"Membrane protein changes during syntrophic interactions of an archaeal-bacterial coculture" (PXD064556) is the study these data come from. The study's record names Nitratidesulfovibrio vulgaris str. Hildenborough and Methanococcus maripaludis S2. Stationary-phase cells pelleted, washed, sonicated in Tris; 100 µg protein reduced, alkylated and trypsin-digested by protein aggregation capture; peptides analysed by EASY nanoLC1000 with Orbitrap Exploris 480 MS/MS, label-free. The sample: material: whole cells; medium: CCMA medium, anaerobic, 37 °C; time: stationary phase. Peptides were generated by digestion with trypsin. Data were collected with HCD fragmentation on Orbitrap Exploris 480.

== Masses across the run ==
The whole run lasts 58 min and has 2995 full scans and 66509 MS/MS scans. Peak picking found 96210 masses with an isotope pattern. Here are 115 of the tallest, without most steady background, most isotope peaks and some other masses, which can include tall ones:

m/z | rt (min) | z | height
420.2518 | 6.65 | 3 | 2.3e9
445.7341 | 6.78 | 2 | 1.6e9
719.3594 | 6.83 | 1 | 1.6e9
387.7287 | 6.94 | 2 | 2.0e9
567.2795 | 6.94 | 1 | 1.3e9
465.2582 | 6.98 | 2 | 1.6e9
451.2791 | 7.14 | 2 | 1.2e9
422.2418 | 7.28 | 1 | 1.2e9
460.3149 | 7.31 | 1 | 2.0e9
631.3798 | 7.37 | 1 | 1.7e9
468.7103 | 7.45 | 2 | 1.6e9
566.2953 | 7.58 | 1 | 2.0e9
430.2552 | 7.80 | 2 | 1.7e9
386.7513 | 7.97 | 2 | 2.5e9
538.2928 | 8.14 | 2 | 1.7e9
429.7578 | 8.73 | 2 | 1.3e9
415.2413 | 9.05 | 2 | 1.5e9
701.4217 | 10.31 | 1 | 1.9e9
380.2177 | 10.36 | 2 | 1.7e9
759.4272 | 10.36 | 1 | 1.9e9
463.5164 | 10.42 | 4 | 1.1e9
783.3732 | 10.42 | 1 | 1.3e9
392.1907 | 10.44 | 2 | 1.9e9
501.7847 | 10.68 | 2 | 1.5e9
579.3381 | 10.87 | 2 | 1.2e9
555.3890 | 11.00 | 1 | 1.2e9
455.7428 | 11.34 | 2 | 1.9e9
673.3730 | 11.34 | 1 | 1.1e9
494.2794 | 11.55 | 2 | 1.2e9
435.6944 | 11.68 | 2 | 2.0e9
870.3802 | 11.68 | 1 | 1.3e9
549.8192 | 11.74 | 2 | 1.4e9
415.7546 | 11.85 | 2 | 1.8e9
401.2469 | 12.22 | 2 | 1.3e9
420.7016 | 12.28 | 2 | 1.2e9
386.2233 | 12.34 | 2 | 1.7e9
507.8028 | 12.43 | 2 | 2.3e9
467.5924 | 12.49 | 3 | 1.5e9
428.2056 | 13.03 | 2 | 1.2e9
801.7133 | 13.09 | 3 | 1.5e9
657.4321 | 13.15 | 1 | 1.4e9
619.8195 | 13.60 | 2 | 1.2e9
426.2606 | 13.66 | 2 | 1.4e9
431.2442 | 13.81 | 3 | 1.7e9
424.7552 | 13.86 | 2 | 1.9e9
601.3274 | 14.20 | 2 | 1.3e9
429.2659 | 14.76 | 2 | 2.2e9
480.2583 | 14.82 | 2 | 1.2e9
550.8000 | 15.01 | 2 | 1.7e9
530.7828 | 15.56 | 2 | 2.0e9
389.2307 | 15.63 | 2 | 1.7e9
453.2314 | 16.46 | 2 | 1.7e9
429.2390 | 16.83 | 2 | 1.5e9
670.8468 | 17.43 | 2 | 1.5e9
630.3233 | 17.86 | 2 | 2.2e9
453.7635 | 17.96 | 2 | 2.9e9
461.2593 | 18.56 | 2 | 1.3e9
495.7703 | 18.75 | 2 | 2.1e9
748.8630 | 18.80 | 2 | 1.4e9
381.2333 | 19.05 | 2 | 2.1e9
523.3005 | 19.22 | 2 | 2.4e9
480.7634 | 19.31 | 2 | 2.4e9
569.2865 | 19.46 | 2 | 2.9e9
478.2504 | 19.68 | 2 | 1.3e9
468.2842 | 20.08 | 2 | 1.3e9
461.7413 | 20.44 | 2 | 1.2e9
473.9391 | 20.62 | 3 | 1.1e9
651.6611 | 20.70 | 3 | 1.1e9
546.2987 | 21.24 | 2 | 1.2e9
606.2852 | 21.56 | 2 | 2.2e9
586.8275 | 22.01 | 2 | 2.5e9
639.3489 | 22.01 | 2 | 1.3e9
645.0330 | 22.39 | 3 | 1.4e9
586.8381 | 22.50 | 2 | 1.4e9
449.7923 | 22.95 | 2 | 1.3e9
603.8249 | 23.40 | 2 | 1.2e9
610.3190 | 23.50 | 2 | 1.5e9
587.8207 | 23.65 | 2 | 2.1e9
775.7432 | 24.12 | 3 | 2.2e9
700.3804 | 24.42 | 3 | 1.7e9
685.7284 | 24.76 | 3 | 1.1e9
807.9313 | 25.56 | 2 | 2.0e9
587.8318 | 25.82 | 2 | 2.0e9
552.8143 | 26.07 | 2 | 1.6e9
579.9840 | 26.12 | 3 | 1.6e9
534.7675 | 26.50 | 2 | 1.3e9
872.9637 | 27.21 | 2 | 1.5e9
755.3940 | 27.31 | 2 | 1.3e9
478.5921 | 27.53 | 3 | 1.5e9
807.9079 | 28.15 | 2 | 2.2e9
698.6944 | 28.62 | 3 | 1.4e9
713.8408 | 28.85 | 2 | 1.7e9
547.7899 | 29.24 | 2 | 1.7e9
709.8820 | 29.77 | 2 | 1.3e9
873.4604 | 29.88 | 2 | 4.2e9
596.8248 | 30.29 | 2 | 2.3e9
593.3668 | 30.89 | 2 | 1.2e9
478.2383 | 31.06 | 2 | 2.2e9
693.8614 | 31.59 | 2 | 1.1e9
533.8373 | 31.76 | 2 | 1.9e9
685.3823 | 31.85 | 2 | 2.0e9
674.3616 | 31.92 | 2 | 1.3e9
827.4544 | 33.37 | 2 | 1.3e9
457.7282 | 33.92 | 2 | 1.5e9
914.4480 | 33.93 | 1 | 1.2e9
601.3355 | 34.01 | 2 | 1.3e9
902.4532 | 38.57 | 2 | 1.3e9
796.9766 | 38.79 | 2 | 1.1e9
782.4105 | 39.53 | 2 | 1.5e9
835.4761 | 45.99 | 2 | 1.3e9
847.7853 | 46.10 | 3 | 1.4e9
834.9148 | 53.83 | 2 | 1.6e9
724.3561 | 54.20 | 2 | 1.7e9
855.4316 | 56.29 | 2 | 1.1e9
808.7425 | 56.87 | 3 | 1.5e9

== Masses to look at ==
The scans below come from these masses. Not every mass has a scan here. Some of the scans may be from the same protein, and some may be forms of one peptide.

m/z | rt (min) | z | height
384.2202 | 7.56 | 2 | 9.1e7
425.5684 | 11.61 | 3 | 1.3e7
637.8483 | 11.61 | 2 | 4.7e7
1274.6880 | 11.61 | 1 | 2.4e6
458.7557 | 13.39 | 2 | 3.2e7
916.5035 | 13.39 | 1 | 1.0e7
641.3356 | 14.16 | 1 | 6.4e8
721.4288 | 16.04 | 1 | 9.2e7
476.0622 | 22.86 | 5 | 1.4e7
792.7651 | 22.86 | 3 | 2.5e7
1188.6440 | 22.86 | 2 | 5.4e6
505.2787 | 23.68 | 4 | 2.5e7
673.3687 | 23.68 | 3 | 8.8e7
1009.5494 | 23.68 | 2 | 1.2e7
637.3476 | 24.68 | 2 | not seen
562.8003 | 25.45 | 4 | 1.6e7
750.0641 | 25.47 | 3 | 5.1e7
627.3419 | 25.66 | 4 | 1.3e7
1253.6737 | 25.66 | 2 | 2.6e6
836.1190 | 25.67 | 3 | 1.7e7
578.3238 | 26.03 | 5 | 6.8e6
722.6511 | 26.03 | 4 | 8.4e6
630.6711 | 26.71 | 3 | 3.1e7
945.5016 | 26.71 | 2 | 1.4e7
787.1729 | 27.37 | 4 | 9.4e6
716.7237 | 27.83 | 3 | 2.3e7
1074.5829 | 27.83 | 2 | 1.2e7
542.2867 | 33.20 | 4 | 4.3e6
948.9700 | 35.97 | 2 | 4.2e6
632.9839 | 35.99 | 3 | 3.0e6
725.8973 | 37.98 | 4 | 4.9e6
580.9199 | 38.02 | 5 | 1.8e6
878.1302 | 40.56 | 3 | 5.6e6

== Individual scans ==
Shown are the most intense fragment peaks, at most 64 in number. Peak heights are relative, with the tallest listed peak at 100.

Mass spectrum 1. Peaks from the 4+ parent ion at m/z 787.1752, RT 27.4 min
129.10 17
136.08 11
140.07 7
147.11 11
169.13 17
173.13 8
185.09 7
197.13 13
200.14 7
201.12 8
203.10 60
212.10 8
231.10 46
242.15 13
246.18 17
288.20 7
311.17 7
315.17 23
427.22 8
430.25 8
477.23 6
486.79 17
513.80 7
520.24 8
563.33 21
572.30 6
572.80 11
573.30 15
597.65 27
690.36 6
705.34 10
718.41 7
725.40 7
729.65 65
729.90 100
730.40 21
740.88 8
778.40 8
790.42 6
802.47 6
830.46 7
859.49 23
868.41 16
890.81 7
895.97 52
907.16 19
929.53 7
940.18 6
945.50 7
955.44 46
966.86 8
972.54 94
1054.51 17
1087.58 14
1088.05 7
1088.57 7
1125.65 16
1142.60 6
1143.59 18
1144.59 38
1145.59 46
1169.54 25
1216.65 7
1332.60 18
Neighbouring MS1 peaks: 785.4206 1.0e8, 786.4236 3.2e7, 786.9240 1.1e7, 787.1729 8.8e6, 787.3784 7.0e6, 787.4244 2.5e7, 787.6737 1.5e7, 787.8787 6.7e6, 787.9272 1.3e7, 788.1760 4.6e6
Peaks accounted for: 147.11 y1, 246.18 y2, 802.47 y7, 859.49 y8, 430.25 y8^2, 486.79 y9^2, 1216.65 y11, 690.36 y12^2, 740.88 y13^2, 790.42 y14^2, 895.97 y16^2, 597.65 y16^3, 945.50 y17^2, 830.46 y22^3, 907.16 y24^3, 940.18 y25^3, 972.54 y26^3, 729.65 y26^4, 231.10 b2, 427.22 b4, 129.10 y1-H2O, 203.10 a2, 311.17 internal-VPN, 315.17 internal-NVT, 136.08 immonium Y, 729.90 y26^4 13C
Rank 1: TEPVTELKETKVPNVTYEDIGGLKEEVK
Probability: 99%

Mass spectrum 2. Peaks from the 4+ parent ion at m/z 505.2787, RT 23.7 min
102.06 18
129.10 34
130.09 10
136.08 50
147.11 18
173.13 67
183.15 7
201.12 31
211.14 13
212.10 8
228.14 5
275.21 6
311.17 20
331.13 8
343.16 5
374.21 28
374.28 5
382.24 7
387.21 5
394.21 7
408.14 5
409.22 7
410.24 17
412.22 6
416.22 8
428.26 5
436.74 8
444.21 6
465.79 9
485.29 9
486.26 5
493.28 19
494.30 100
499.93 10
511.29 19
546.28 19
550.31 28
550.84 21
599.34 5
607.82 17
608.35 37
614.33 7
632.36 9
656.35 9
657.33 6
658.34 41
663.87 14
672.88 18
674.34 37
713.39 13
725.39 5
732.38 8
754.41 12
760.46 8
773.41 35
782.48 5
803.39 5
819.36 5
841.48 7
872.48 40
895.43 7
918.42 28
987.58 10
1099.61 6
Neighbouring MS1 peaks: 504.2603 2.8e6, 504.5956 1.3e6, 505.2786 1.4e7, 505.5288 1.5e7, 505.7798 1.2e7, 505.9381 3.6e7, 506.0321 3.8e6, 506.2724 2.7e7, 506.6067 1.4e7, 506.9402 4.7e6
Peaks accounted for: 147.11 y1, 275.21 y2, 374.28 y3, 632.36 y5, 760.46 y6, 465.79 y8^2, 987.58 y9, 494.30 y9^2, 550.84 y10^2, 608.35 y11^2, 672.88 y12^2, 754.41 y13^2, 311.17 b3, 410.24 b4, 511.29 b5, 803.39 b7, 918.42 b8, 129.10 y1-H2O, 130.09 y1-NH3, 485.29 y9-H2O^2, 663.87 y12-H2O^2, 493.28 b5-H2O, 656.35 b6-H2O, 657.33 b6-NH3, 382.24 a4, 212.10 internal-PN, 228.14 internal-IGG, 343.16 internal-DIGG, 408.14 internal-YED, 412.22 internal-PNVT, 428.26 internal-GLKE, 486.26 internal-KEEV, 102.06 immonium E, 136.08 immonium Y
Rank 1: VPNVTYEDIGGLKEEVKK
Probability: 98%
Apparently also in the isolation window: SLTDGGIVVQHSFR/3 at m/z 505.94, with 201.12 b2, 409.22 y3, 546.28 y4, 674.34 y5, 773.41 y6, 872.48 y7, 1099.61 y10

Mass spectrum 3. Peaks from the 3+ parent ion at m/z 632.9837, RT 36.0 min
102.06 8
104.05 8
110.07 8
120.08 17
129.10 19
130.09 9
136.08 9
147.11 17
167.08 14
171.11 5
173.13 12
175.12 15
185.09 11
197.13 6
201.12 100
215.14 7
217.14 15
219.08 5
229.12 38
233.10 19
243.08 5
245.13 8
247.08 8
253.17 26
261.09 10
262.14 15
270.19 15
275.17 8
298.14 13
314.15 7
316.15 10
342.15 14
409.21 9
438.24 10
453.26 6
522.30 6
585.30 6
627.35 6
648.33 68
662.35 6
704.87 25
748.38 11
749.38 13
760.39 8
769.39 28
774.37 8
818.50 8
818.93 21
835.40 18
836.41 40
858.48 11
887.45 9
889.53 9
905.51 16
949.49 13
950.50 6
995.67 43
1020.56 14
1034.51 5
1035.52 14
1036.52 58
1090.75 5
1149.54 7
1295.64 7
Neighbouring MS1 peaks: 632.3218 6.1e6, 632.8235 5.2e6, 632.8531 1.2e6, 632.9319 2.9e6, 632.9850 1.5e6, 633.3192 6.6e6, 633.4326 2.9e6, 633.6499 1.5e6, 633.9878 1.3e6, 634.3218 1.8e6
Peaks accounted for: 147.11 y1, 262.14 y2, 409.21 y3, 522.30 y4, 1295.64 y10, 648.33 y10^2, 704.87 y11^2, 769.39 y12^2, 818.93 y13^2, 261.09 b2, 1149.54 b9, 129.10 y1-H2O, 130.09 y1-NH3, 760.39 y12-H2O^2, 243.08 b2-H2O, 342.15 b3-H2O, 102.06 a1, 233.10 a2, 774.37 internal-PMRYPE, 104.05 immonium M, 120.08 immonium F, 136.08 immonium Y
Rank 1: EMVELPMRYPELFDK
Probability: 99%
Apparently also in the isolation window: DISLSYFYGAK/2 at m/z 632.32, with 229.12 b2, 275.17 y3, 316.15 b3, 438.24 y4, 585.30 y5, 835.40 y7, 1035.52 y9

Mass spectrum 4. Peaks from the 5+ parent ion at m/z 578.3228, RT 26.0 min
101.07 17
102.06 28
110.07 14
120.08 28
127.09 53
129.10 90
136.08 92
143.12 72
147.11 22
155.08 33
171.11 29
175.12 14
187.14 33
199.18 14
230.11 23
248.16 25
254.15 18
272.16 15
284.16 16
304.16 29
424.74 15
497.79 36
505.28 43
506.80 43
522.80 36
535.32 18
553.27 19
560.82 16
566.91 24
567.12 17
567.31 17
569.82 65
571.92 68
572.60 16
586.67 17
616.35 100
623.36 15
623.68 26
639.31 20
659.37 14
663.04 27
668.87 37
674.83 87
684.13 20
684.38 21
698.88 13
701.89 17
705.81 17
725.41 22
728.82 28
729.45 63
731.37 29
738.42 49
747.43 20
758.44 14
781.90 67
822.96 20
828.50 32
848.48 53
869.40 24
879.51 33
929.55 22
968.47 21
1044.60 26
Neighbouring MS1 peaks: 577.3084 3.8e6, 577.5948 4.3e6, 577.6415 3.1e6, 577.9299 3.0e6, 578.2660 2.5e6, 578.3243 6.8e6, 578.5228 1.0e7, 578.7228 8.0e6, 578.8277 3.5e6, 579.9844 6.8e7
Peaks accounted for: 147.11 y1, 248.16 y2, 747.43 y6, 848.48 y7, 424.74 y7^2, 1044.60 y9, 522.80 y9^2, 701.89 y12^2, 758.44 y13^2, 822.96 y14^2, 879.51 y15^2, 586.67 y15^3, 663.04 y17^3, 566.91 y24^5, 155.08 b2, 254.15 b3, 738.42 b7, 129.10 y1-H2O, 127.09 a2, 101.07 immonium Q, 102.06 immonium E, 136.08 immonium Y, 567.12 y24^5 13C, 567.31 y24^5 13C2
Rank 1: GPVKINEYTQIELKTEPVTELKETK
Probability: 99%

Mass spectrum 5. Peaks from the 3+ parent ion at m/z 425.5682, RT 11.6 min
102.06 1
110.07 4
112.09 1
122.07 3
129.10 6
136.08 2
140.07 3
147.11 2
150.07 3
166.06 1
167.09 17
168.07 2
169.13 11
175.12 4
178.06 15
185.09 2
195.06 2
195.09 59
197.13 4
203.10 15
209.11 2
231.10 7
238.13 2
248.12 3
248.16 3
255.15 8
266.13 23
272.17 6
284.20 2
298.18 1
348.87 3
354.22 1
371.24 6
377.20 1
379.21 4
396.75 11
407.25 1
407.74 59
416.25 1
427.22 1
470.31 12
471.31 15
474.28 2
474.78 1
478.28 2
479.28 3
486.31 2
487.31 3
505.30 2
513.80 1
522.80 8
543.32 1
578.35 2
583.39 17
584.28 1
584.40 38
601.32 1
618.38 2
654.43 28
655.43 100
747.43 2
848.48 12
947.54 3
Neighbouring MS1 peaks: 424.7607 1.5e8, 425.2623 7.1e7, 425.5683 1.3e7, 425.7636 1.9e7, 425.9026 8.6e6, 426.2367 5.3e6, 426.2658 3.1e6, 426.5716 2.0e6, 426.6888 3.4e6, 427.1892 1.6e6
Compared with scan 4, this peptide measures about 1612.89 Da lighter. Shared peaks include that scan's y1, y2, y6, y7 and y9^2.
Peaks accounted for: 147.11 y1, 248.16 y2, 377.20 y3, 505.30 y4, 618.38 y5, 747.43 y6, 848.48 y7, 947.54 y8, 474.28 y8^2, 522.80 y9^2, 348.87 y9^3, 231.10 b2, 427.22 b4, 129.10 y1-H2O, 513.80 y9-H2O^2, 203.10 a2, 102.06 immonium E
Rank 1: TEPVTELKETK
Probability: 90%
Apparently also in the isolation window: GHALVVPR/2 at m/z 424.76, with 175.12 y1, 195.09 b2, 266.13 b3, 272.17 y2, 371.24 y3, 379.21 b4, 470.31 y4, 478.28 b5, 583.39 y5, 654.43 y6

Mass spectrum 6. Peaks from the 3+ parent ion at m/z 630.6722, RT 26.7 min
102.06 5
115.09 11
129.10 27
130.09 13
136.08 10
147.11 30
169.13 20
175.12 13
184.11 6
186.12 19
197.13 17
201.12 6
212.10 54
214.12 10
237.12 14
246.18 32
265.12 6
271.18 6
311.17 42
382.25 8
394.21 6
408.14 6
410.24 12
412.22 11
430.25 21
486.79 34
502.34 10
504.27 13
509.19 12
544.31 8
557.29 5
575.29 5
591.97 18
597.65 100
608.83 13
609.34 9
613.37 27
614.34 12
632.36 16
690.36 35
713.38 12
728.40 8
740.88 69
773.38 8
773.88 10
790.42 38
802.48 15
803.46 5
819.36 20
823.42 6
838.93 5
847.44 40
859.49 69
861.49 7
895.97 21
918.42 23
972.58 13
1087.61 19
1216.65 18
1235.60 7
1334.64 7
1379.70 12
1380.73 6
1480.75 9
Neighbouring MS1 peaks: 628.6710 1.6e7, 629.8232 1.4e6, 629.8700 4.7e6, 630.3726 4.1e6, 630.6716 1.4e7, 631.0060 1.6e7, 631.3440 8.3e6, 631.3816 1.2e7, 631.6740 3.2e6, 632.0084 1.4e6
Relative to scan 2, the neutral mass is about 128.09 Da lighter. The peaks in common include that scan's b3, b4, b8 and y1. Shifted by that mass, divided by the ion's charge: scan 2's y3 to 246.18 (y2 here), y5 to 504.27 (y4 here), y6 to 632.36 (y5 here), y9 to 859.49 (y8 here), y9^2 to 430.25 (y8^2 here).
Peaks accounted for: 147.11 y1, 246.18 y2, 504.27 y4, 632.36 y5, 859.49 y8, 430.25 y8^2, 972.58 y9, 486.79 y9^2, 1087.61 y10, 544.31 y10^2, 1216.65 y11, 608.83 y11^2, 1379.70 y12, 690.36 y12^2, 1480.75 y13, 740.88 y13^2, 790.42 y14^2, 847.44 y15^2, 895.97 y16^2, 597.65 y16^3, 197.13 b2, 311.17 b3, 410.24 b4, 918.42 b8, 129.10 y1-H2O, 130.09 y1-NH3, 838.93 y15-NH3^2, 169.13 a2, 382.25 a4, 184.11 internal-PN-CO, 186.12 internal-NV-CO, 201.12 internal-VT, 212.10 internal-PN, 214.12 internal-NV, 237.12 internal-TY-CO, 265.12 internal-TY, 408.14 internal-YED, 412.22 internal-PNVT, 509.19 internal-TYED, 575.29 internal-PNVTY, 102.06 immonium E, 136.08 immonium Y
Rank 1: VPNVTYEDIGGLKEEVK
Probability: 99%

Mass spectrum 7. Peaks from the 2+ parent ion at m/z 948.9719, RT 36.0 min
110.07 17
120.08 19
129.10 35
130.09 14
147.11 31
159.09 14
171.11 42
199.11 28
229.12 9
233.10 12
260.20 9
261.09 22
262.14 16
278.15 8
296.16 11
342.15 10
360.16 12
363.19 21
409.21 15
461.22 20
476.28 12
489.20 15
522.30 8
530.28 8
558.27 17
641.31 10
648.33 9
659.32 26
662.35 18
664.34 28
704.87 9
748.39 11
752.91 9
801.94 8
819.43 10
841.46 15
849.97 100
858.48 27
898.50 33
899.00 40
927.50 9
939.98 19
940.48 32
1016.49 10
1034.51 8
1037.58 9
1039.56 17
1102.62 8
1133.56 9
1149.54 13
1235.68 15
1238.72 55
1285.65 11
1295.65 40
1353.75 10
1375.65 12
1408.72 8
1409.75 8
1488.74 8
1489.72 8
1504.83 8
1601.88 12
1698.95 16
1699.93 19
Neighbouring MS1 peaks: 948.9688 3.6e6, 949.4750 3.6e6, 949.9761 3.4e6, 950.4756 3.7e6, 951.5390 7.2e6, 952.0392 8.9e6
The same neutral mass as scan 3, in a different charge state and at about the same time. Shared peaks include that scan's b9, y1, y2, y3, y4, y10, y10^2 and y11^2.
Peaks accounted for: 147.11 y1, 262.14 y2, 409.21 y3, 522.30 y4, 748.39 y6, 1295.65 y10, 648.33 y10^2, 1408.72 y11, 704.87 y11^2, 261.09 b2, 360.16 b3, 489.20 b4, 1149.54 b9, 1375.65 b11, 1488.74 b12, 129.10 y1-H2O, 130.09 y1-NH3, 342.15 b3-H2O, 233.10 a2, 939.98 p-H2O^2, 120.08 immonium F, 940.48 p-H2O^2 13C
Rank 1: EMVELPMRYPELFDK
Probability: 99%

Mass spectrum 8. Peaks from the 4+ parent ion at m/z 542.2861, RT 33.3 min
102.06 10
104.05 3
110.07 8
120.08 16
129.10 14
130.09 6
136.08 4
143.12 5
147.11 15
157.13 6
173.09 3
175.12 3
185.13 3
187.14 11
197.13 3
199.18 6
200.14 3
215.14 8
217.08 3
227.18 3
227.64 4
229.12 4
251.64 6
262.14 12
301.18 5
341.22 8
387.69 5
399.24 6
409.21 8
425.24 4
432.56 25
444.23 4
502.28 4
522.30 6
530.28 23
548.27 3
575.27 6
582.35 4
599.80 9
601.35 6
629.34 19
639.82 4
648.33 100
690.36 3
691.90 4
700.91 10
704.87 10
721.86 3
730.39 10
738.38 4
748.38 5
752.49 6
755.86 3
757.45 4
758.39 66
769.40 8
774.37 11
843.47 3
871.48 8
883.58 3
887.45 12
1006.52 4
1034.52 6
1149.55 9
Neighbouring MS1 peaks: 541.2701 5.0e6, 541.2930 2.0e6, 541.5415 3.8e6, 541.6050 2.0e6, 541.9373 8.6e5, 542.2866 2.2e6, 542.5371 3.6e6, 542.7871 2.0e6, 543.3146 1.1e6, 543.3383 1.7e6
Relative to scan 3, the neutral mass is about 269.19 Da heavier. Shared peaks include scan 3's y1, y2, y3, y4, y10^2, y11^2 and y12^2. Shifted by that mass: scan 3's b2 to 530.28 (b4 here).
Peaks accounted for: 147.11 y1, 262.14 y2, 409.21 y3, 522.30 y4, 748.38 y6, 599.80 y9^2, 648.33 y10^2, 432.56 y10^3, 704.87 y11^2, 769.40 y12^2, 399.24 b3, 530.28 b4, 629.34 b5, 758.39 b6, 871.48 b7, 129.10 y1-H2O, 130.09 y1-NH3, 639.82 y10-NH3^2, 502.28 a4, 730.39 a6, 843.47 a7, 229.12 internal-VE, 774.37 internal-PMRYPE, 102.06 immonium E, 104.05 immonium M, 120.08 immonium F, 136.08 immonium Y
Rank 1: IREMVELPMRYPELFDK
Probability: 99%

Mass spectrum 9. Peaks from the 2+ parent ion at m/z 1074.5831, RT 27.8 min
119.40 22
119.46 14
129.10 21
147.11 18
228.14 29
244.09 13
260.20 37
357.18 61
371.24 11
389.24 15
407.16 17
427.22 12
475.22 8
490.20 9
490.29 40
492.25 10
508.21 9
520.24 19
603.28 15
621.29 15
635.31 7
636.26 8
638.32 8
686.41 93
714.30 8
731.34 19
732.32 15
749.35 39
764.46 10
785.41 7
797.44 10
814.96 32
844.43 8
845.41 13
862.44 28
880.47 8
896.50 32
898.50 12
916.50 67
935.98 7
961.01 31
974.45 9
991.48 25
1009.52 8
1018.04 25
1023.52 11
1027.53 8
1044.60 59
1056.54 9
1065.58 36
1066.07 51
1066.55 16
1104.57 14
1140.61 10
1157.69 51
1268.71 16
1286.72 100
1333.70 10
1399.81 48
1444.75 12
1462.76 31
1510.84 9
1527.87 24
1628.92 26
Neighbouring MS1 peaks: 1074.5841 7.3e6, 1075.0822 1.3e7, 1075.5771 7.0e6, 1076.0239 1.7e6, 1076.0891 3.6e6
Peaks accounted for: 147.11 y1, 260.20 y2, 389.24 y3, 490.29 y4, 686.41 y6, 916.50 y8, 1044.60 y9, 1157.69 y10, 1286.72 y11, 1399.81 y12, 1527.87 y13, 1628.92 y14, 814.96 y14^2, 896.50 y15^2, 961.01 y16^2, 1018.04 y17^2, 228.14 b2, 357.18 b3, 520.24 b4, 621.29 b5, 749.35 b6, 862.44 b7, 991.48 b8, 1104.57 b9, 1333.70 b11, 1462.76 b12, 880.47 b15^2, 129.10 y1-H2O, 371.24 y3-H2O, 797.44 y7-H2O, 898.50 y8-H2O, 1268.71 y11-H2O, 1510.84 y13-NH3, 1009.52 y17-NH3^2, 603.28 b5-H2O, 731.34 b6-H2O, 732.32 b6-NH3, 844.43 b7-H2O, 845.41 b7-NH3, 974.45 b8-NH3, 1444.75 b12-H2O, 935.98 b16-H2O^2, 492.25 a4, 1065.58 p-H2O^2, 1066.07 p-NH3^2, 244.09 internal-NE, 407.16 internal-NEY, 427.22 internal-TEPV, 508.21 internal-NEYT
Rank 1: INEYTQIELKTEPVTELK
Probability: 99%

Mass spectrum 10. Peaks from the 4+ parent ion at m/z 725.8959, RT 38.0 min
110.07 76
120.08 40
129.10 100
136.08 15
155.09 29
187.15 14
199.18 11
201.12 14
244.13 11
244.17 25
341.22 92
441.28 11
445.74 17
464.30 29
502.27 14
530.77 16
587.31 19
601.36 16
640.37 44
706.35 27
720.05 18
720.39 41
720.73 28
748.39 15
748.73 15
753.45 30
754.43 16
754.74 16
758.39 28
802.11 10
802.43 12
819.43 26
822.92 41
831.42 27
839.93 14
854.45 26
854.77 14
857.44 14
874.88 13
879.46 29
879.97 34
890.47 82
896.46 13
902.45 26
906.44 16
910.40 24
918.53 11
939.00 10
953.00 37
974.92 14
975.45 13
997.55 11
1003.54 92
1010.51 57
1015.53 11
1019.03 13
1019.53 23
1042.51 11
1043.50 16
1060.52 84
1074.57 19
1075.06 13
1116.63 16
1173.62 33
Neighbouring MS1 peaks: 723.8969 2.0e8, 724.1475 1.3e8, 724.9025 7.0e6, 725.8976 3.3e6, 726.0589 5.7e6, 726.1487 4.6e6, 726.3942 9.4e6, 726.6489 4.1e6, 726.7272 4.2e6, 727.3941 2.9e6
Peaks accounted for: 244.17 y2, 341.22 y3, 640.37 y6, 753.45 y7, 441.28 y8^2, 758.39 b6, 822.92 b13^2, 879.46 b14^2, 953.00 b15^2, 1010.51 b16^2, 129.10 y1-H2O, 854.45 b7-NH3, 120.08 immonium F, 136.08 immonium Y, 879.97 b14^2 13C
Rank 1: IREMVELPMRYPELFDKLGIEPPK
Probability: 90%

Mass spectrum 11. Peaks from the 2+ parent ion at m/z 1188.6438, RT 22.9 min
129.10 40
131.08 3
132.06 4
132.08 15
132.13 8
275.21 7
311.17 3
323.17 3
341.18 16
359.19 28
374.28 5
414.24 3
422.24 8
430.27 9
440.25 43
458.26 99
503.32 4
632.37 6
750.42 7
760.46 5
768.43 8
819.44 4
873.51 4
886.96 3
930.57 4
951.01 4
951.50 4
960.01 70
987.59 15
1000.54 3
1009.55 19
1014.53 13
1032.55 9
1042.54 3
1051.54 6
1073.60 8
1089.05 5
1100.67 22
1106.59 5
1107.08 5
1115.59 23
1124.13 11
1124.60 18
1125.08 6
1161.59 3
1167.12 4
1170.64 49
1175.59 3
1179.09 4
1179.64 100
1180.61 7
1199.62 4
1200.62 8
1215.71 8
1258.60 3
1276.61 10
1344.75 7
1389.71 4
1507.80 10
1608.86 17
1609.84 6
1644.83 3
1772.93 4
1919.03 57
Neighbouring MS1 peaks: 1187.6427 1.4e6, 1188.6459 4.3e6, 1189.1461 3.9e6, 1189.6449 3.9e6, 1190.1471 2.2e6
Compared with scan 2, the neutral mass is about 358.19 Da heavier. Shared peaks include that scan's y2, y3, y5, y6 and y9. Moved by the same mass: scan 2's b4 to 768.43 (b7 here), b7 to 1161.59 (b10 here), b8 to 1276.61 (b11 here).
Peaks accounted for: 275.21 y2, 374.28 y3, 503.32 y4, 632.37 y5, 760.46 y6, 930.57 y8, 987.59 y9, 1100.67 y10, 1215.71 y11, 1344.75 y12, 1507.80 y13, 1608.86 y14, 1919.03 y17, 960.01 y17^2, 1009.55 y18^2, 1073.60 y19^2, 1124.13 y20^2, 359.19 b3, 458.26 b4, 768.43 b7, 1032.55 b9, 1161.59 b10, 1276.61 b11, 1389.71 b12, 1051.54 b19^2, 1115.59 b20^2, 129.10 y1-H2O, 951.01 y17-H2O^2, 951.50 y17-NH3^2, 1000.54 y18-H2O^2, 341.18 b3-H2O, 440.25 b4-H2O, 750.42 b7-H2O, 1014.53 b9-H2O, 1258.60 b11-H2O, 1042.54 b19-H2O^2, 1106.59 b20-H2O^2, 1107.08 b20-NH3^2, 430.27 a4, 1179.64 p-H2O^2, 311.17 internal-VPN
Rank 1: ETKVPNVTYEDIGGLKEEVKK
Probability: 99%

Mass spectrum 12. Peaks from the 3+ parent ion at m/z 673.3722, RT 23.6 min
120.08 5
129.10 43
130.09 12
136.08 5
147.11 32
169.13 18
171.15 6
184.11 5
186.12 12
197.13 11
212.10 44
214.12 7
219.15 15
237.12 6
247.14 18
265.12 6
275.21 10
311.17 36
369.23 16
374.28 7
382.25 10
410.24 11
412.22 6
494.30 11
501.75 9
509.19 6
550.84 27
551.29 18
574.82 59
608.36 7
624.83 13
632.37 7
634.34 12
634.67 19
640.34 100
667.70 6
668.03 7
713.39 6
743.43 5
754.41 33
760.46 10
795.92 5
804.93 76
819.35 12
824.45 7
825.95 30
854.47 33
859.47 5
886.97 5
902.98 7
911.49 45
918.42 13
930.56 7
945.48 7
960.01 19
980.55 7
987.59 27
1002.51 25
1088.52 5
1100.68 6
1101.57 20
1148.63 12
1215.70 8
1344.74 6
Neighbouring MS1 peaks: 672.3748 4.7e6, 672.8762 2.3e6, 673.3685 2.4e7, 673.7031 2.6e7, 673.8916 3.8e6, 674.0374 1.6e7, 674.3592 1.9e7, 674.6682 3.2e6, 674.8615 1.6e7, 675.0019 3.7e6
Same neutral mass as scan 2, at another charge and at about the same time. The peaks in common include that scan's y3, y5, y6, y9, y9^2, y10^2, y11^2 and y13^2.
Peaks accounted for: 147.11 y1, 275.21 y2, 374.28 y3, 632.37 y5, 760.46 y6, 930.56 y8, 987.59 y9, 494.30 y9^2, 1100.68 y10, 550.84 y10^2, 1215.70 y11, 608.36 y11^2, 1344.74 y12, 754.41 y13^2, 804.93 y14^2, 854.47 y15^2, 911.49 y16^2, 960.01 y17^2, 640.34 y17^3, 197.13 b2, 311.17 b3, 410.24 b4, 918.42 b8, 1088.52 b10, 129.10 y1-H2O, 130.09 y1-NH3, 743.43 y6-NH3, 795.92 y14-H2O^2, 902.98 y16-NH3^2, 169.13 a2, 382.25 a4, 667.70 p-NH3^3, 184.11 internal-PN-CO, 186.12 internal-NV-CO, 212.10 internal-PN, 214.12 internal-NV, 237.12 internal-TY-CO, 265.12 internal-TY, 412.22 internal-PNVT, 509.19 internal-TYED, 136.08 immonium Y, 668.03 p-NH3^3 13C
Rank 1: VPNVTYEDIGGLKEEVKK
Probability: 99%

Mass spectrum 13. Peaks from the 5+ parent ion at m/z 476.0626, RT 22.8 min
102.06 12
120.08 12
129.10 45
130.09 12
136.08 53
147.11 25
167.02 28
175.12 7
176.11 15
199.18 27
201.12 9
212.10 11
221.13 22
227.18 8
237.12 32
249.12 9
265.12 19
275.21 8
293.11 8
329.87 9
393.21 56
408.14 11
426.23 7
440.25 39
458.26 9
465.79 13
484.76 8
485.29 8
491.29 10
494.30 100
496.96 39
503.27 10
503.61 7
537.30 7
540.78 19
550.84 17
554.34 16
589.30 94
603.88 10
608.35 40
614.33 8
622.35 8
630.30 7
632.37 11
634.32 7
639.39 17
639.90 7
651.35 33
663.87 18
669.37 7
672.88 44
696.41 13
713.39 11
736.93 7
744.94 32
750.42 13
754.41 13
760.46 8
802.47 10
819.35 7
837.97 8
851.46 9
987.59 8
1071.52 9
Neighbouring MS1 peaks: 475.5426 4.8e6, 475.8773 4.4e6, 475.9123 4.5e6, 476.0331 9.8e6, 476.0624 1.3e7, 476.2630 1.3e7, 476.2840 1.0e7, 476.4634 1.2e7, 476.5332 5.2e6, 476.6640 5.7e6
The same neutral mass as scan 11, at another charge and at about the same time. The peaks in common include that scan's b4, y2, y5, y6 and y9.
Peaks accounted for: 147.11 y1, 275.21 y2, 632.37 y5, 760.46 y6, 465.79 y8^2, 987.59 y9, 494.30 y9^2, 329.87 y9^3, 550.84 y10^2, 608.35 y11^2, 672.88 y12^2, 754.41 y13^2, 458.26 b4, 669.37 b6, 129.10 y1-H2O, 130.09 y1-NH3, 485.29 y9-H2O^2, 663.87 y12-H2O^2, 440.25 b4-H2O, 537.30 b5-H2O, 651.35 b6-H2O, 750.42 b7-H2O, 851.46 b8-H2O, 426.23 b8-H2O^2, 102.06 a1, 201.12 internal-VT, 212.10 internal-PN, 237.12 internal-TY-CO, 265.12 internal-TY, 293.11 internal-YE, 408.14 internal-YED, 136.08 immonium Y
Rank 1: ETKVPNVTYEDIGGLKEEVKK
Probability: 99%

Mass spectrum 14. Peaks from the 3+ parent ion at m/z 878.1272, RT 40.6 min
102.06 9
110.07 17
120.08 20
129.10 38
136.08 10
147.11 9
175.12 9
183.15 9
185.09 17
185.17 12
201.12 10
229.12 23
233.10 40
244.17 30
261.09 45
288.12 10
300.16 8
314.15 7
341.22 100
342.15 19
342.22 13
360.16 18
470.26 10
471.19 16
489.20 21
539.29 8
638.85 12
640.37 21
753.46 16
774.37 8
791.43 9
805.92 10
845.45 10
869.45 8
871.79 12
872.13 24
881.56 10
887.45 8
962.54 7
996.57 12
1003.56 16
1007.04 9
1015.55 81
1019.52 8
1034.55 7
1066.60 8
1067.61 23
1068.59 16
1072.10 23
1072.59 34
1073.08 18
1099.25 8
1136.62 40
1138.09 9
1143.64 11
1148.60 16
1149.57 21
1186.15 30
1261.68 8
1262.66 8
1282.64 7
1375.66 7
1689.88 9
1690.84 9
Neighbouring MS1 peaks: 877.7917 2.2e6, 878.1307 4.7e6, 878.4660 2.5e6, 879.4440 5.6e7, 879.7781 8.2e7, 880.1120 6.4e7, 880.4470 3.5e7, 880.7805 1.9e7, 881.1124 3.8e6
Peaks accounted for: 147.11 y1, 244.17 y2, 341.22 y3, 470.26 y4, 640.37 y6, 753.46 y7, 881.56 y8, 996.57 y9, 1143.64 y10, 1015.55 y17^2, 1072.10 y18^2, 1136.62 y19^2, 1186.15 y20^2, 261.09 b2, 360.16 b3, 489.20 b4, 1375.66 b11, 129.10 y1-H2O, 1007.04 y17-NH3^2, 342.15 b3-H2O, 471.19 b4-H2O, 102.06 a1, 233.10 a2, 871.79 p-H2O^3, 872.13 p-NH3^3, 201.12 internal-VE-CO, 229.12 internal-VE, 300.16 internal-GIE, 774.37 internal-PMRYPE, 120.08 immonium F, 136.08 immonium Y
Rank 1: EMVELPMRYPELFDKLGIEPPK picked at isotope +1
Probability: 99%

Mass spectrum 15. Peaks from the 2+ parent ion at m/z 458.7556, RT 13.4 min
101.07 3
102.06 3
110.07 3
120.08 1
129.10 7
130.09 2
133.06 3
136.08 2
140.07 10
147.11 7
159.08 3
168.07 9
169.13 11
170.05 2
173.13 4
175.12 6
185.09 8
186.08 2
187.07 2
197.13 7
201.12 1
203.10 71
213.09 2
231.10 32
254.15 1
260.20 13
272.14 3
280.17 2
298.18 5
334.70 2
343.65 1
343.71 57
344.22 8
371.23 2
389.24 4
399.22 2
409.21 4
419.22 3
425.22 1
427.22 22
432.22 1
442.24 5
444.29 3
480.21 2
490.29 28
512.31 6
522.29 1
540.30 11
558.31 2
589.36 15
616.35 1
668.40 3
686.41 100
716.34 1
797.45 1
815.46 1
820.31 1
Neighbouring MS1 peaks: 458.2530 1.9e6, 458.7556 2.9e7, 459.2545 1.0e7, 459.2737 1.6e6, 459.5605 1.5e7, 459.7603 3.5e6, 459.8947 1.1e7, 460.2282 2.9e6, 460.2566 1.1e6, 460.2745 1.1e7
Relative to scan 5, the neutral mass is about 358.19 Da lighter. Recurring here: that scan's b2, b4 and y1. Moved by the same mass, divided by the ion's charge: scan 5's y5 to 260.20 (y2 here), y6 to 389.24 (y3 here), y7 to 490.29 (y4 here), y8 to 589.36 (y5 here), y9^2 to 343.71 (y6^2 here).
Peaks accounted for: 147.11 y1, 260.20 y2, 389.24 y3, 490.29 y4, 589.36 y5, 686.41 y6, 343.71 y6^2, 815.46 y7, 231.10 b2, 427.22 b4, 129.10 y1-H2O, 130.09 y1-NH3, 371.23 y3-H2O, 668.40 y6-H2O, 334.70 y6-H2O^2, 797.45 y7-H2O, 399.22 y7-H2O^2, 213.09 b2-H2O, 409.21 b4-H2O, 203.10 a2, 169.13 internal-PV-CO, 173.13 internal-VT-CO, 197.13 internal-PV, 201.12 internal-VT, 280.17 internal-PVT-H2O, 298.18 internal-PVT, 540.30 internal-PVTEL, 102.06 immonium E
Rank 1: TEPVTELK
Probability: 99%

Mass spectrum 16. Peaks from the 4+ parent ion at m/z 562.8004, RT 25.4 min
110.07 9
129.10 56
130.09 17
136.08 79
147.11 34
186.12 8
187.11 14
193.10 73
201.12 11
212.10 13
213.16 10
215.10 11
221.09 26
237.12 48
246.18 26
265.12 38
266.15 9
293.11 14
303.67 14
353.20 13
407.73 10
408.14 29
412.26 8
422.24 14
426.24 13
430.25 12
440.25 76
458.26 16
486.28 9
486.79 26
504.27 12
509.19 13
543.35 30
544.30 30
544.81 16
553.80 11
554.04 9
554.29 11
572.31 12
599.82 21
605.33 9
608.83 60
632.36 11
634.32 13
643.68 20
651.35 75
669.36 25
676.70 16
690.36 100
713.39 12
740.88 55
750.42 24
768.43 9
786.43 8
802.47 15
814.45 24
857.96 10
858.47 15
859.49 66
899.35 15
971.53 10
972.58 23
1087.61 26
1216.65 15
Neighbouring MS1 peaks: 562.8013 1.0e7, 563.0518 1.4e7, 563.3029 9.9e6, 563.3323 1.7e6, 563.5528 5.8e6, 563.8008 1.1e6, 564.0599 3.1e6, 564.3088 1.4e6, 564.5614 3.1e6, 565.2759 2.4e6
Relative to scan 11, this peptide measures about 128.10 Da lighter. The peaks in common include that scan's b4 and b7. Moved by the same mass: that scan's y2 to 147.11 (y1 here), y3 to 246.18 (y2 here), y5 to 504.27 (y4 here), y6 to 632.36 (y5 here), y8 to 802.47 (y7 here).
Peaks accounted for: 147.11 y1, 246.18 y2, 504.27 y4, 632.36 y5, 802.47 y7, 859.49 y8, 430.25 y8^2, 972.58 y9, 486.79 y9^2, 1087.61 y10, 1216.65 y11, 608.83 y11^2, 690.36 y12^2, 740.88 y13^2, 458.26 b4, 669.36 b6, 768.43 b7, 129.10 y1-H2O, 130.09 y1-NH3, 599.82 y11-H2O^2, 440.25 b4-H2O, 651.35 b6-H2O, 750.42 b7-H2O, 426.24 b8-H2O^2, 201.12 internal-VT, 212.10 internal-PN, 237.12 internal-TY-CO, 265.12 internal-TY, 293.11 internal-YE, 408.14 internal-YED, 509.19 internal-TYED, 136.08 immonium Y
Rank 1: ETKVPNVTYEDIGGLKEEVK
Probability: 99%

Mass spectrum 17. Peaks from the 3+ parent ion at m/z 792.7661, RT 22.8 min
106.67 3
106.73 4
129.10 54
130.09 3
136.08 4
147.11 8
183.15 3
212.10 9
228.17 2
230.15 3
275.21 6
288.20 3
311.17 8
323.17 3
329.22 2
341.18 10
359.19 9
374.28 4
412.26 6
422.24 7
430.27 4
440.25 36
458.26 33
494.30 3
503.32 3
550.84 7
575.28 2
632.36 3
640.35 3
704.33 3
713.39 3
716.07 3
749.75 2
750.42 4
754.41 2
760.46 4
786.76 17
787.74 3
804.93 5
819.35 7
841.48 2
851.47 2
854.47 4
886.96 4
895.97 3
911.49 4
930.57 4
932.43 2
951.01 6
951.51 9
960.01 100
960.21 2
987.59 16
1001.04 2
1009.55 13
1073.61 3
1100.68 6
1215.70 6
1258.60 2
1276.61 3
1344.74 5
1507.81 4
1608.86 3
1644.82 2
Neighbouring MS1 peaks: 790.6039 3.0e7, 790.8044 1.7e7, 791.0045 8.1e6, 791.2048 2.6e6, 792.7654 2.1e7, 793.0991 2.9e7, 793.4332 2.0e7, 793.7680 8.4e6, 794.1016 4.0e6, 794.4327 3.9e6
Same neutral mass as scan 13, at another charge and at about the same time. The peaks in common include that scan's y1, y2, y5, y6, y9, y9^2, y10^2 and y13^2.
Peaks accounted for: 147.11 y1, 275.21 y2, 374.28 y3, 503.32 y4, 632.36 y5, 760.46 y6, 930.57 y8, 987.59 y9, 494.30 y9^2, 1100.68 y10, 550.84 y10^2, 1215.70 y11, 1344.74 y12, 1507.81 y13, 754.41 y13^2, 1608.86 y14, 804.93 y14^2, 854.47 y15^2, 911.49 y16^2, 960.01 y17^2, 1009.55 y18^2, 716.07 y19^3, 749.75 y20^3, 359.19 b3, 458.26 b4, 1276.61 b11, 129.10 y1-H2O, 130.09 y1-NH3, 951.01 y17-H2O^2, 951.51 y17-NH3^2, 1001.04 y18-NH3^2, 341.18 b3-H2O, 440.25 b4-H2O, 750.42 b7-H2O, 851.47 b8-H2O, 1258.60 b11-H2O, 430.27 a4, 786.76 p-H2O^3, 212.10 internal-PN, 228.17 internal-KV, 230.15 internal-TK, 311.17 internal-VPN, 329.22 internal-TKV, 575.28 internal-PNVTY, 704.33 internal-PNVTYE, 136.08 immonium Y
Rank 1: ETKVPNVTYEDIGGLKEEVKK
Probability: 99%

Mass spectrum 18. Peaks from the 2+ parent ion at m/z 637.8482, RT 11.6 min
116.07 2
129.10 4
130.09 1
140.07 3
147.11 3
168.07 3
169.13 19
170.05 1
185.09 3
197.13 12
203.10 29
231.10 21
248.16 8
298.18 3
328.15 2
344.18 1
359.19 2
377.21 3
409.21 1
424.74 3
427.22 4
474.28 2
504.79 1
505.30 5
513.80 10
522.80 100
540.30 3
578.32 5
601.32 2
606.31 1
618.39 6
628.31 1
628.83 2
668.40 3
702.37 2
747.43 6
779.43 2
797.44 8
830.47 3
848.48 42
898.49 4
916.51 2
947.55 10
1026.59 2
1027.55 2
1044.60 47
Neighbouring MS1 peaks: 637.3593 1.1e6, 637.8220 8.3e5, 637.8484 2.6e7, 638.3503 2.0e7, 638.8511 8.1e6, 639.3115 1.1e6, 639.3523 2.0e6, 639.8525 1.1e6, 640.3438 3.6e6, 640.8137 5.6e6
Same neutral mass as scan 5, at another charge and at about the same time. The peaks in common include scan 5's y3, y4, y5, y6, y7, y8, y8^2 and y9^2.
Peaks accounted for: 147.11 y1, 248.16 y2, 377.21 y3, 505.30 y4, 618.39 y5, 747.43 y6, 848.48 y7, 424.74 y7^2, 947.55 y8, 474.28 y8^2, 1044.60 y9, 522.80 y9^2, 231.10 b2, 328.15 b3, 427.22 b4, 898.49 b8, 129.10 y1-H2O, 130.09 y1-NH3, 359.19 y3-H2O, 830.47 y7-H2O, 1026.59 y9-H2O, 513.80 y9-H2O^2, 578.32 y10-H2O^2, 409.21 b4-H2O, 203.10 a2, 169.13 internal-PV-CO, 197.13 internal-PV, 298.18 internal-PVT, 344.18 internal-TEL, 540.30 internal-PVTEL, 668.40 internal-PVTELK
Rank 1: TEPVTELKETK
Probability: 99%

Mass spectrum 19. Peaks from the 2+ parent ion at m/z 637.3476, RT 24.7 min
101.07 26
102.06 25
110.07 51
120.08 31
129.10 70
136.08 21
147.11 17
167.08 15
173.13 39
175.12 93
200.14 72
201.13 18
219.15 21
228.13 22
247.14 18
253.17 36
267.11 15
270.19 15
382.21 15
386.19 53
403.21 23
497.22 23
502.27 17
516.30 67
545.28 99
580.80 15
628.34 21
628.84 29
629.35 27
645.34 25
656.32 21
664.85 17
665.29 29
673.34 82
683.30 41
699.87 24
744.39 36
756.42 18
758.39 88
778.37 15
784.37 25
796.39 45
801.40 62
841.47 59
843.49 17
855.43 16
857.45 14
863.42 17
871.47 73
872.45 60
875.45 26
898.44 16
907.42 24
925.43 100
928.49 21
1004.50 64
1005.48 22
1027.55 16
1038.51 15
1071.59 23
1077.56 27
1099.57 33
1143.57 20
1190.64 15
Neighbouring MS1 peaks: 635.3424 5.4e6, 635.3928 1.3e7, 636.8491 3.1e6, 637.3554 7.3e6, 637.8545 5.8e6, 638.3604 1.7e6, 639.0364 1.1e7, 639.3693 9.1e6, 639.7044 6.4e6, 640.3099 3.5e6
Relative to scan 8, the neutral mass is about 892.43 Da lighter. Recurring here: that scan's b5, b6 and b7.
Peaks accounted for: 175.12 y1, 403.21 y3, 516.30 y4, 645.34 y5, 875.45 y7, 1004.50 y8, 580.80 y9^2, 270.19 b2, 629.35 b5, 758.39 b6, 871.47 b7, 1099.57 b9, 386.19 y3-NH3, 857.45 y7-H2O, 1143.57 y9-NH3, 253.17 b2-NH3, 382.21 b3-NH3, 628.34 p-H2O^2, 628.84 p-NH3^2, 102.06 immonium E
Rank 1: IREMVELPMR
Probability: 99%

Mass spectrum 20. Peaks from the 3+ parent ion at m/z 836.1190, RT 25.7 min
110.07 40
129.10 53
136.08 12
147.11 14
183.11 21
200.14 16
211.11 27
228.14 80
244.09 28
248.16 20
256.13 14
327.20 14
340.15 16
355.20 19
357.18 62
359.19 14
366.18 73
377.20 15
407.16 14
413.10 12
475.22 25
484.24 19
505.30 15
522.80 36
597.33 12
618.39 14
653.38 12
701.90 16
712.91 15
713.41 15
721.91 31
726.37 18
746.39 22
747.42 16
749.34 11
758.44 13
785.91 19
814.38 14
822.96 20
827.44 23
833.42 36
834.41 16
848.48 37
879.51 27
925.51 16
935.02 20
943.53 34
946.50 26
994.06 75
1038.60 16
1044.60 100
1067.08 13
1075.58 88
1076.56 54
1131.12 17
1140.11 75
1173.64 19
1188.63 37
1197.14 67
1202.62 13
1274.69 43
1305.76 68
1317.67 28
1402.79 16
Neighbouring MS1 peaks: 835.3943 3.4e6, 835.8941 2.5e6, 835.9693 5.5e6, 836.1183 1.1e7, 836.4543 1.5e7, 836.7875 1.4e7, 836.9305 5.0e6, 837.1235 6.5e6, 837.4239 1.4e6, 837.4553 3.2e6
Compared with scan 9, the neutral mass is about 358.18 Da heavier. The peaks in common include scan 9's b2, b3, b6 and y1. Shifted by that mass: that scan's y2 to 618.39 (y5 here), y4 to 848.48 (y7 here), y6 to 1044.60 (y9 here), y8 to 1274.69 (y11 here), y9 to 1402.79 (y12 here).
Peaks accounted for: 147.11 y1, 248.16 y2, 377.20 y3, 505.30 y4, 618.39 y5, 848.48 y7, 1044.60 y9, 522.80 y9^2, 1173.64 y10, 1274.69 y11, 1402.79 y12, 701.90 y12^2, 758.44 y13^2, 822.96 y14^2, 879.51 y15^2, 943.53 y16^2, 994.06 y17^2, 1075.58 y18^2, 1140.11 y19^2, 1197.14 y20^2, 228.14 b2, 357.18 b3, 749.34 b6, 129.10 y1-H2O, 359.19 y3-H2O, 935.02 y16-NH3^2, 1067.08 y18-NH3^2, 1188.63 y20-NH3^2, 211.11 b2-NH3, 340.15 b3-NH3, 200.14 a2, 244.09 internal-NE, 407.16 internal-NEY, 136.08 immonium Y
Rank 1: INEYTQIELKTEPVTELKETK
Probability: 99%
Apparently also in the isolation window: TPGVEIEISGGGSGNGIK/2 at m/z 836.44, with 256.13 b3, 355.20 b4, 484.24 b5, 597.33 b6, 726.37 b7, 833.42 y10, 946.50 y11, 1317.67 y14

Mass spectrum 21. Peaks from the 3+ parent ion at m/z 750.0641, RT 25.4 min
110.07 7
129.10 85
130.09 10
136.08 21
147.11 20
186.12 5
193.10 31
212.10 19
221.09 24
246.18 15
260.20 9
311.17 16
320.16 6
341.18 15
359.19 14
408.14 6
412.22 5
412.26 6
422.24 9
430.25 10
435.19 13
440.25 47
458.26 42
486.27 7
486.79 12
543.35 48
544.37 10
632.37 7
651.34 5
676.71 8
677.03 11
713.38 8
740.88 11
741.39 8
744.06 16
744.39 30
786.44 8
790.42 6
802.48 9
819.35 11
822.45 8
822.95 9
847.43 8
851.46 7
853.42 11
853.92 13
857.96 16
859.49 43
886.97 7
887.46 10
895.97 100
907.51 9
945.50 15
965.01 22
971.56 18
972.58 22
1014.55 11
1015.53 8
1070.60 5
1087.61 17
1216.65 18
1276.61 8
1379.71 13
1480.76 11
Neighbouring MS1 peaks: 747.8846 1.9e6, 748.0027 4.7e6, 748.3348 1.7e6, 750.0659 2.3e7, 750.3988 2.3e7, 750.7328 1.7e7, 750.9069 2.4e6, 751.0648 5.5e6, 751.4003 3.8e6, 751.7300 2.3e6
Same neutral mass as scan 16, at another charge and at about the same time. Shared peaks include scan 16's y7, y8, y8^2, y9, y9^2, y10, y11 and y13^2.
Peaks accounted for: 147.11 y1, 246.18 y2, 632.37 y5, 802.48 y7, 859.49 y8, 430.25 y8^2, 972.58 y9, 486.79 y9^2, 1087.61 y10, 1216.65 y11, 1379.71 y12, 1480.76 y13, 740.88 y13^2, 790.42 y14^2, 847.43 y15^2, 895.97 y16^2, 945.50 y17^2, 359.19 b3, 458.26 b4, 1276.61 b11, 129.10 y1-H2O, 130.09 y1-NH3, 886.97 y16-H2O^2, 887.46 y16-NH3^2, 341.18 b3-H2O, 440.25 b4-H2O, 651.34 b6-H2O, 851.46 b8-H2O, 744.06 p-H2O^3, 744.39 p-NH3^3, 212.10 internal-PN, 311.17 internal-VPN, 408.14 internal-YED, 412.22 internal-PNVT, 136.08 immonium Y
Rank 1: ETKVPNVTYEDIGGLKEEVK
Probability: 99%

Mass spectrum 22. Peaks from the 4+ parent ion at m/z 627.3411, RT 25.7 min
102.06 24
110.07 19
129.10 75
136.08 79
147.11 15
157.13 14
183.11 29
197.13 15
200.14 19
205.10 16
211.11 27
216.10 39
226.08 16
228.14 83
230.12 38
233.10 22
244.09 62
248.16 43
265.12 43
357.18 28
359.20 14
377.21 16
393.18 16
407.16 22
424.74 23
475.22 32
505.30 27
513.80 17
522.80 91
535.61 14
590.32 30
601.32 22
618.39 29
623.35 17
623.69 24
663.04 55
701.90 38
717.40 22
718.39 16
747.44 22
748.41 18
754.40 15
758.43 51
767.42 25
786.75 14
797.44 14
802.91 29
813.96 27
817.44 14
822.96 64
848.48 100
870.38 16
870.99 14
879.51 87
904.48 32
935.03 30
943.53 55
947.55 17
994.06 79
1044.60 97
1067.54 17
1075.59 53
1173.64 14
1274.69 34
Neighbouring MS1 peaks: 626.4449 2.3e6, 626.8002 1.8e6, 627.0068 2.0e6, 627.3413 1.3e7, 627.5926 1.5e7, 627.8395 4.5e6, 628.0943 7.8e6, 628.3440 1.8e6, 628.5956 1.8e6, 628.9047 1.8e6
Same neutral mass as scan 20, at another charge and at about the same time. Recurring here: scan 20's y10, y11, y12^2, y14^2, y15^2, y16^2, y17^2 and y18^2.
Peaks accounted for: 147.11 y1, 248.16 y2, 377.21 y3, 505.30 y4, 747.44 y6, 848.48 y7, 424.74 y7^2, 947.55 y8, 1044.60 y9, 522.80 y9^2, 1173.64 y10, 1274.69 y11, 701.90 y12^2, 822.96 y14^2, 879.51 y15^2, 943.53 y16^2, 994.06 y17^2, 663.04 y17^3, 1075.59 y18^2, 717.40 y18^3, 228.14 b2, 357.18 b3, 129.10 y1-H2O, 359.20 y3-H2O, 513.80 y9-H2O^2, 813.96 y14-H2O^2, 870.99 y15-NH3^2, 211.11 b2-NH3, 200.14 a2, 197.13 internal-PV, 216.10 internal-NE-CO, 226.08 internal-NE-H2O, 230.12 internal-TQ, 244.09 internal-NE, 265.12 internal-YT, 393.18 internal-YTQ, 407.16 internal-NEY, 102.06 immonium E, 136.08 immonium Y
Rank 1: INEYTQIELKTEPVTELKETK
Probability: 99%

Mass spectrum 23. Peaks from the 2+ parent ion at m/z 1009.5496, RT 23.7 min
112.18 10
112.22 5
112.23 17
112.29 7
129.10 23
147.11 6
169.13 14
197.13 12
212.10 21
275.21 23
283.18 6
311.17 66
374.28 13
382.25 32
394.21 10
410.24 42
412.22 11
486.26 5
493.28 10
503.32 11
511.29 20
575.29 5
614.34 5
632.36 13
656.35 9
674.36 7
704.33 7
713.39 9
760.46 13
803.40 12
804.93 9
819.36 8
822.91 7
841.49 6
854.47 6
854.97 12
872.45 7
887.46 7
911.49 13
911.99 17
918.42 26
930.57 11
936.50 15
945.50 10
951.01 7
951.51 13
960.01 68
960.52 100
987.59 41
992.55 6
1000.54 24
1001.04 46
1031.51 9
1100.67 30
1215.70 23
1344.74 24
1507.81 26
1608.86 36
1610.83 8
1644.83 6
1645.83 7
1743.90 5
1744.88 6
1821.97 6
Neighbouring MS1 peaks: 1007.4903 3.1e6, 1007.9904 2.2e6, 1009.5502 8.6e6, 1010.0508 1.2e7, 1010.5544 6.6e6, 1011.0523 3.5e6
The same neutral mass as scan 2, at another charge and at about the same time. Recurring here: that scan's b7, b8, y1, y2, y3, y5, y6 and y9.
Peaks accounted for: 147.11 y1, 275.21 y2, 374.28 y3, 503.32 y4, 632.36 y5, 760.46 y6, 930.57 y8, 987.59 y9, 1100.67 y10, 1215.70 y11, 1344.74 y12, 1507.81 y13, 1608.86 y14, 804.93 y14^2, 854.47 y15^2, 1821.97 y16, 911.49 y16^2, 960.01 y17^2, 197.13 b2, 311.17 b3, 410.24 b4, 511.29 b5, 674.36 b6, 803.40 b7, 918.42 b8, 1031.51 b9, 1644.83 b15, 822.91 b15^2, 1743.90 b16, 872.45 b16^2, 936.50 b17^2, 129.10 y1-H2O, 951.01 y17-H2O^2, 951.51 y17-NH3^2, 493.28 b5-H2O, 656.35 b6-H2O, 169.13 a2, 283.18 a3, 382.25 a4, 1000.54 p-H2O^2, 1001.04 p-NH3^2, 212.10 internal-PN, 412.22 internal-PNVT, 486.26 internal-KEEV, 575.29 internal-PNVTY, 704.33 internal-PNVTYE, 854.97 y15^2 13C, 911.99 y16^2 13C, 960.52 y17^2 13C, 1645.83 b15 13C
Rank 1: VPNVTYEDIGGLKEEVKK
Probability: 99%

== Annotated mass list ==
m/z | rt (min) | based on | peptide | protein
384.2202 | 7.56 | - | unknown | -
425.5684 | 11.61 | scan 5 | TEPVTELKETK | CDC48 cell division cycle protein family member (Q6M0U2)
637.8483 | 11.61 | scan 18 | TEPVTELKETK | CDC48 cell division cycle protein family member (Q6M0U2)
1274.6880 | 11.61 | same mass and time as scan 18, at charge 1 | TEPVTELKETK | CDC48 cell division cycle protein family member (Q6M0U2)
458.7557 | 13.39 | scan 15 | TEPVTELK | CDC48 cell division cycle protein family member (Q6M0U2)
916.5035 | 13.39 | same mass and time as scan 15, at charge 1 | TEPVTELK | CDC48 cell division cycle protein family member (Q6M0U2)
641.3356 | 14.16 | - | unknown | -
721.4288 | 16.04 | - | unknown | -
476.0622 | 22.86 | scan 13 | ETKVPNVTYEDIGGLKEEVKK | CDC48 cell division cycle protein family member (Q6M0U2)
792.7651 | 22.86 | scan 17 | ETKVPNVTYEDIGGLKEEVKK | CDC48 cell division cycle protein family member (Q6M0U2)
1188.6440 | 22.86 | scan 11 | ETKVPNVTYEDIGGLKEEVKK | CDC48 cell division cycle protein family member (Q6M0U2)
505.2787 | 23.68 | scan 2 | VPNVTYEDIGGLKEEVKK | CDC48 cell division cycle protein family member (Q6M0U2)
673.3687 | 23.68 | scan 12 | VPNVTYEDIGGLKEEVKK | CDC48 cell division cycle protein family member (Q6M0U2)
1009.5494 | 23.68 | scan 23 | VPNVTYEDIGGLKEEVKK | CDC48 cell division cycle protein family member (Q6M0U2)
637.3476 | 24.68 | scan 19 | IREMVELPMR | CDC48 cell division cycle protein family member (Q6M0U2)
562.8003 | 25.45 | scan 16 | ETKVPNVTYEDIGGLKEEVK | CDC48 cell division cycle protein family member (Q6M0U2)
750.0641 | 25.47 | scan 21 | ETKVPNVTYEDIGGLKEEVK | CDC48 cell division cycle protein family member (Q6M0U2)
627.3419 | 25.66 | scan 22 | INEYTQIELKTEPVTELKETK | CDC48 cell division cycle protein family member (Q6M0U2)
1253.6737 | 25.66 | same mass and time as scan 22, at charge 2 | INEYTQIELKTEPVTELKETK | CDC48 cell division cycle protein family member (Q6M0U2)
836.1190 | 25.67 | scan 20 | INEYTQIELKTEPVTELKETK | CDC48 cell division cycle protein family member (Q6M0U2)
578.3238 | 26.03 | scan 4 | GPVKINEYTQIELKTEPVTELKETK | CDC48 cell division cycle protein family member (Q6M0U2)
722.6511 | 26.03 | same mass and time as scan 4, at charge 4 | GPVKINEYTQIELKTEPVTELKETK | CDC48 cell division cycle protein family member (Q6M0U2)
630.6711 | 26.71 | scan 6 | VPNVTYEDIGGLKEEVK | CDC48 cell division cycle protein family member (Q6M0U2)
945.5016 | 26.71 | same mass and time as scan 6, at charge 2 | VPNVTYEDIGGLKEEVK | CDC48 cell division cycle protein family member (Q6M0U2)
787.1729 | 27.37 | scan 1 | TEPVTELKETKVPNVTYEDIGGLKEEVK | CDC48 cell division cycle protein family member (Q6M0U2)
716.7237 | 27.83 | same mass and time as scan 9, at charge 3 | INEYTQIELKTEPVTELK | CDC48 cell division cycle protein family member (Q6M0U2)
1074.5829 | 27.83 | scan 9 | INEYTQIELKTEPVTELK | CDC48 cell division cycle protein family member (Q6M0U2)
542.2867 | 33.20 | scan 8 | IREMVELPMRYPELFDK | CDC48 cell division cycle protein family member (Q6M0U2)
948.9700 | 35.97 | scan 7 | EMVELPMRYPELFDK | CDC48 cell division cycle protein family member (Q6M0U2)
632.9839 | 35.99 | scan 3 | EMVELPMRYPELFDK | CDC48 cell division cycle protein family member (Q6M0U2)
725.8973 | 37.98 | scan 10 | IREMVELPMRYPELFDKLGIEPPK | CDC48 cell division cycle protein family member (Q6M0U2)
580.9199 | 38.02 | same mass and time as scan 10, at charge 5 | IREMVELPMRYPELFDKLGIEPPK | CDC48 cell division cycle protein family member (Q6M0U2)
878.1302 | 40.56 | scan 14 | EMVELPMRYPELFDKLGIEPPK picked at isotope +1 | CDC48 cell division cycle protein family member (Q6M0U2)

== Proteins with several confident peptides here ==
- Scans 1, 2, 3, 4, 5, 6, 7, 8, 9, 10, 11, 12, 13, 14, 15, 16, 17, 18, 19, 20, 21, 22 and 23: 15 peptides of CDC48 cell division cycle protein family member (MMP0176, Q6M0U2, Methanococcus maripaludis). These scans cover residues 146-212 of its 788 residues.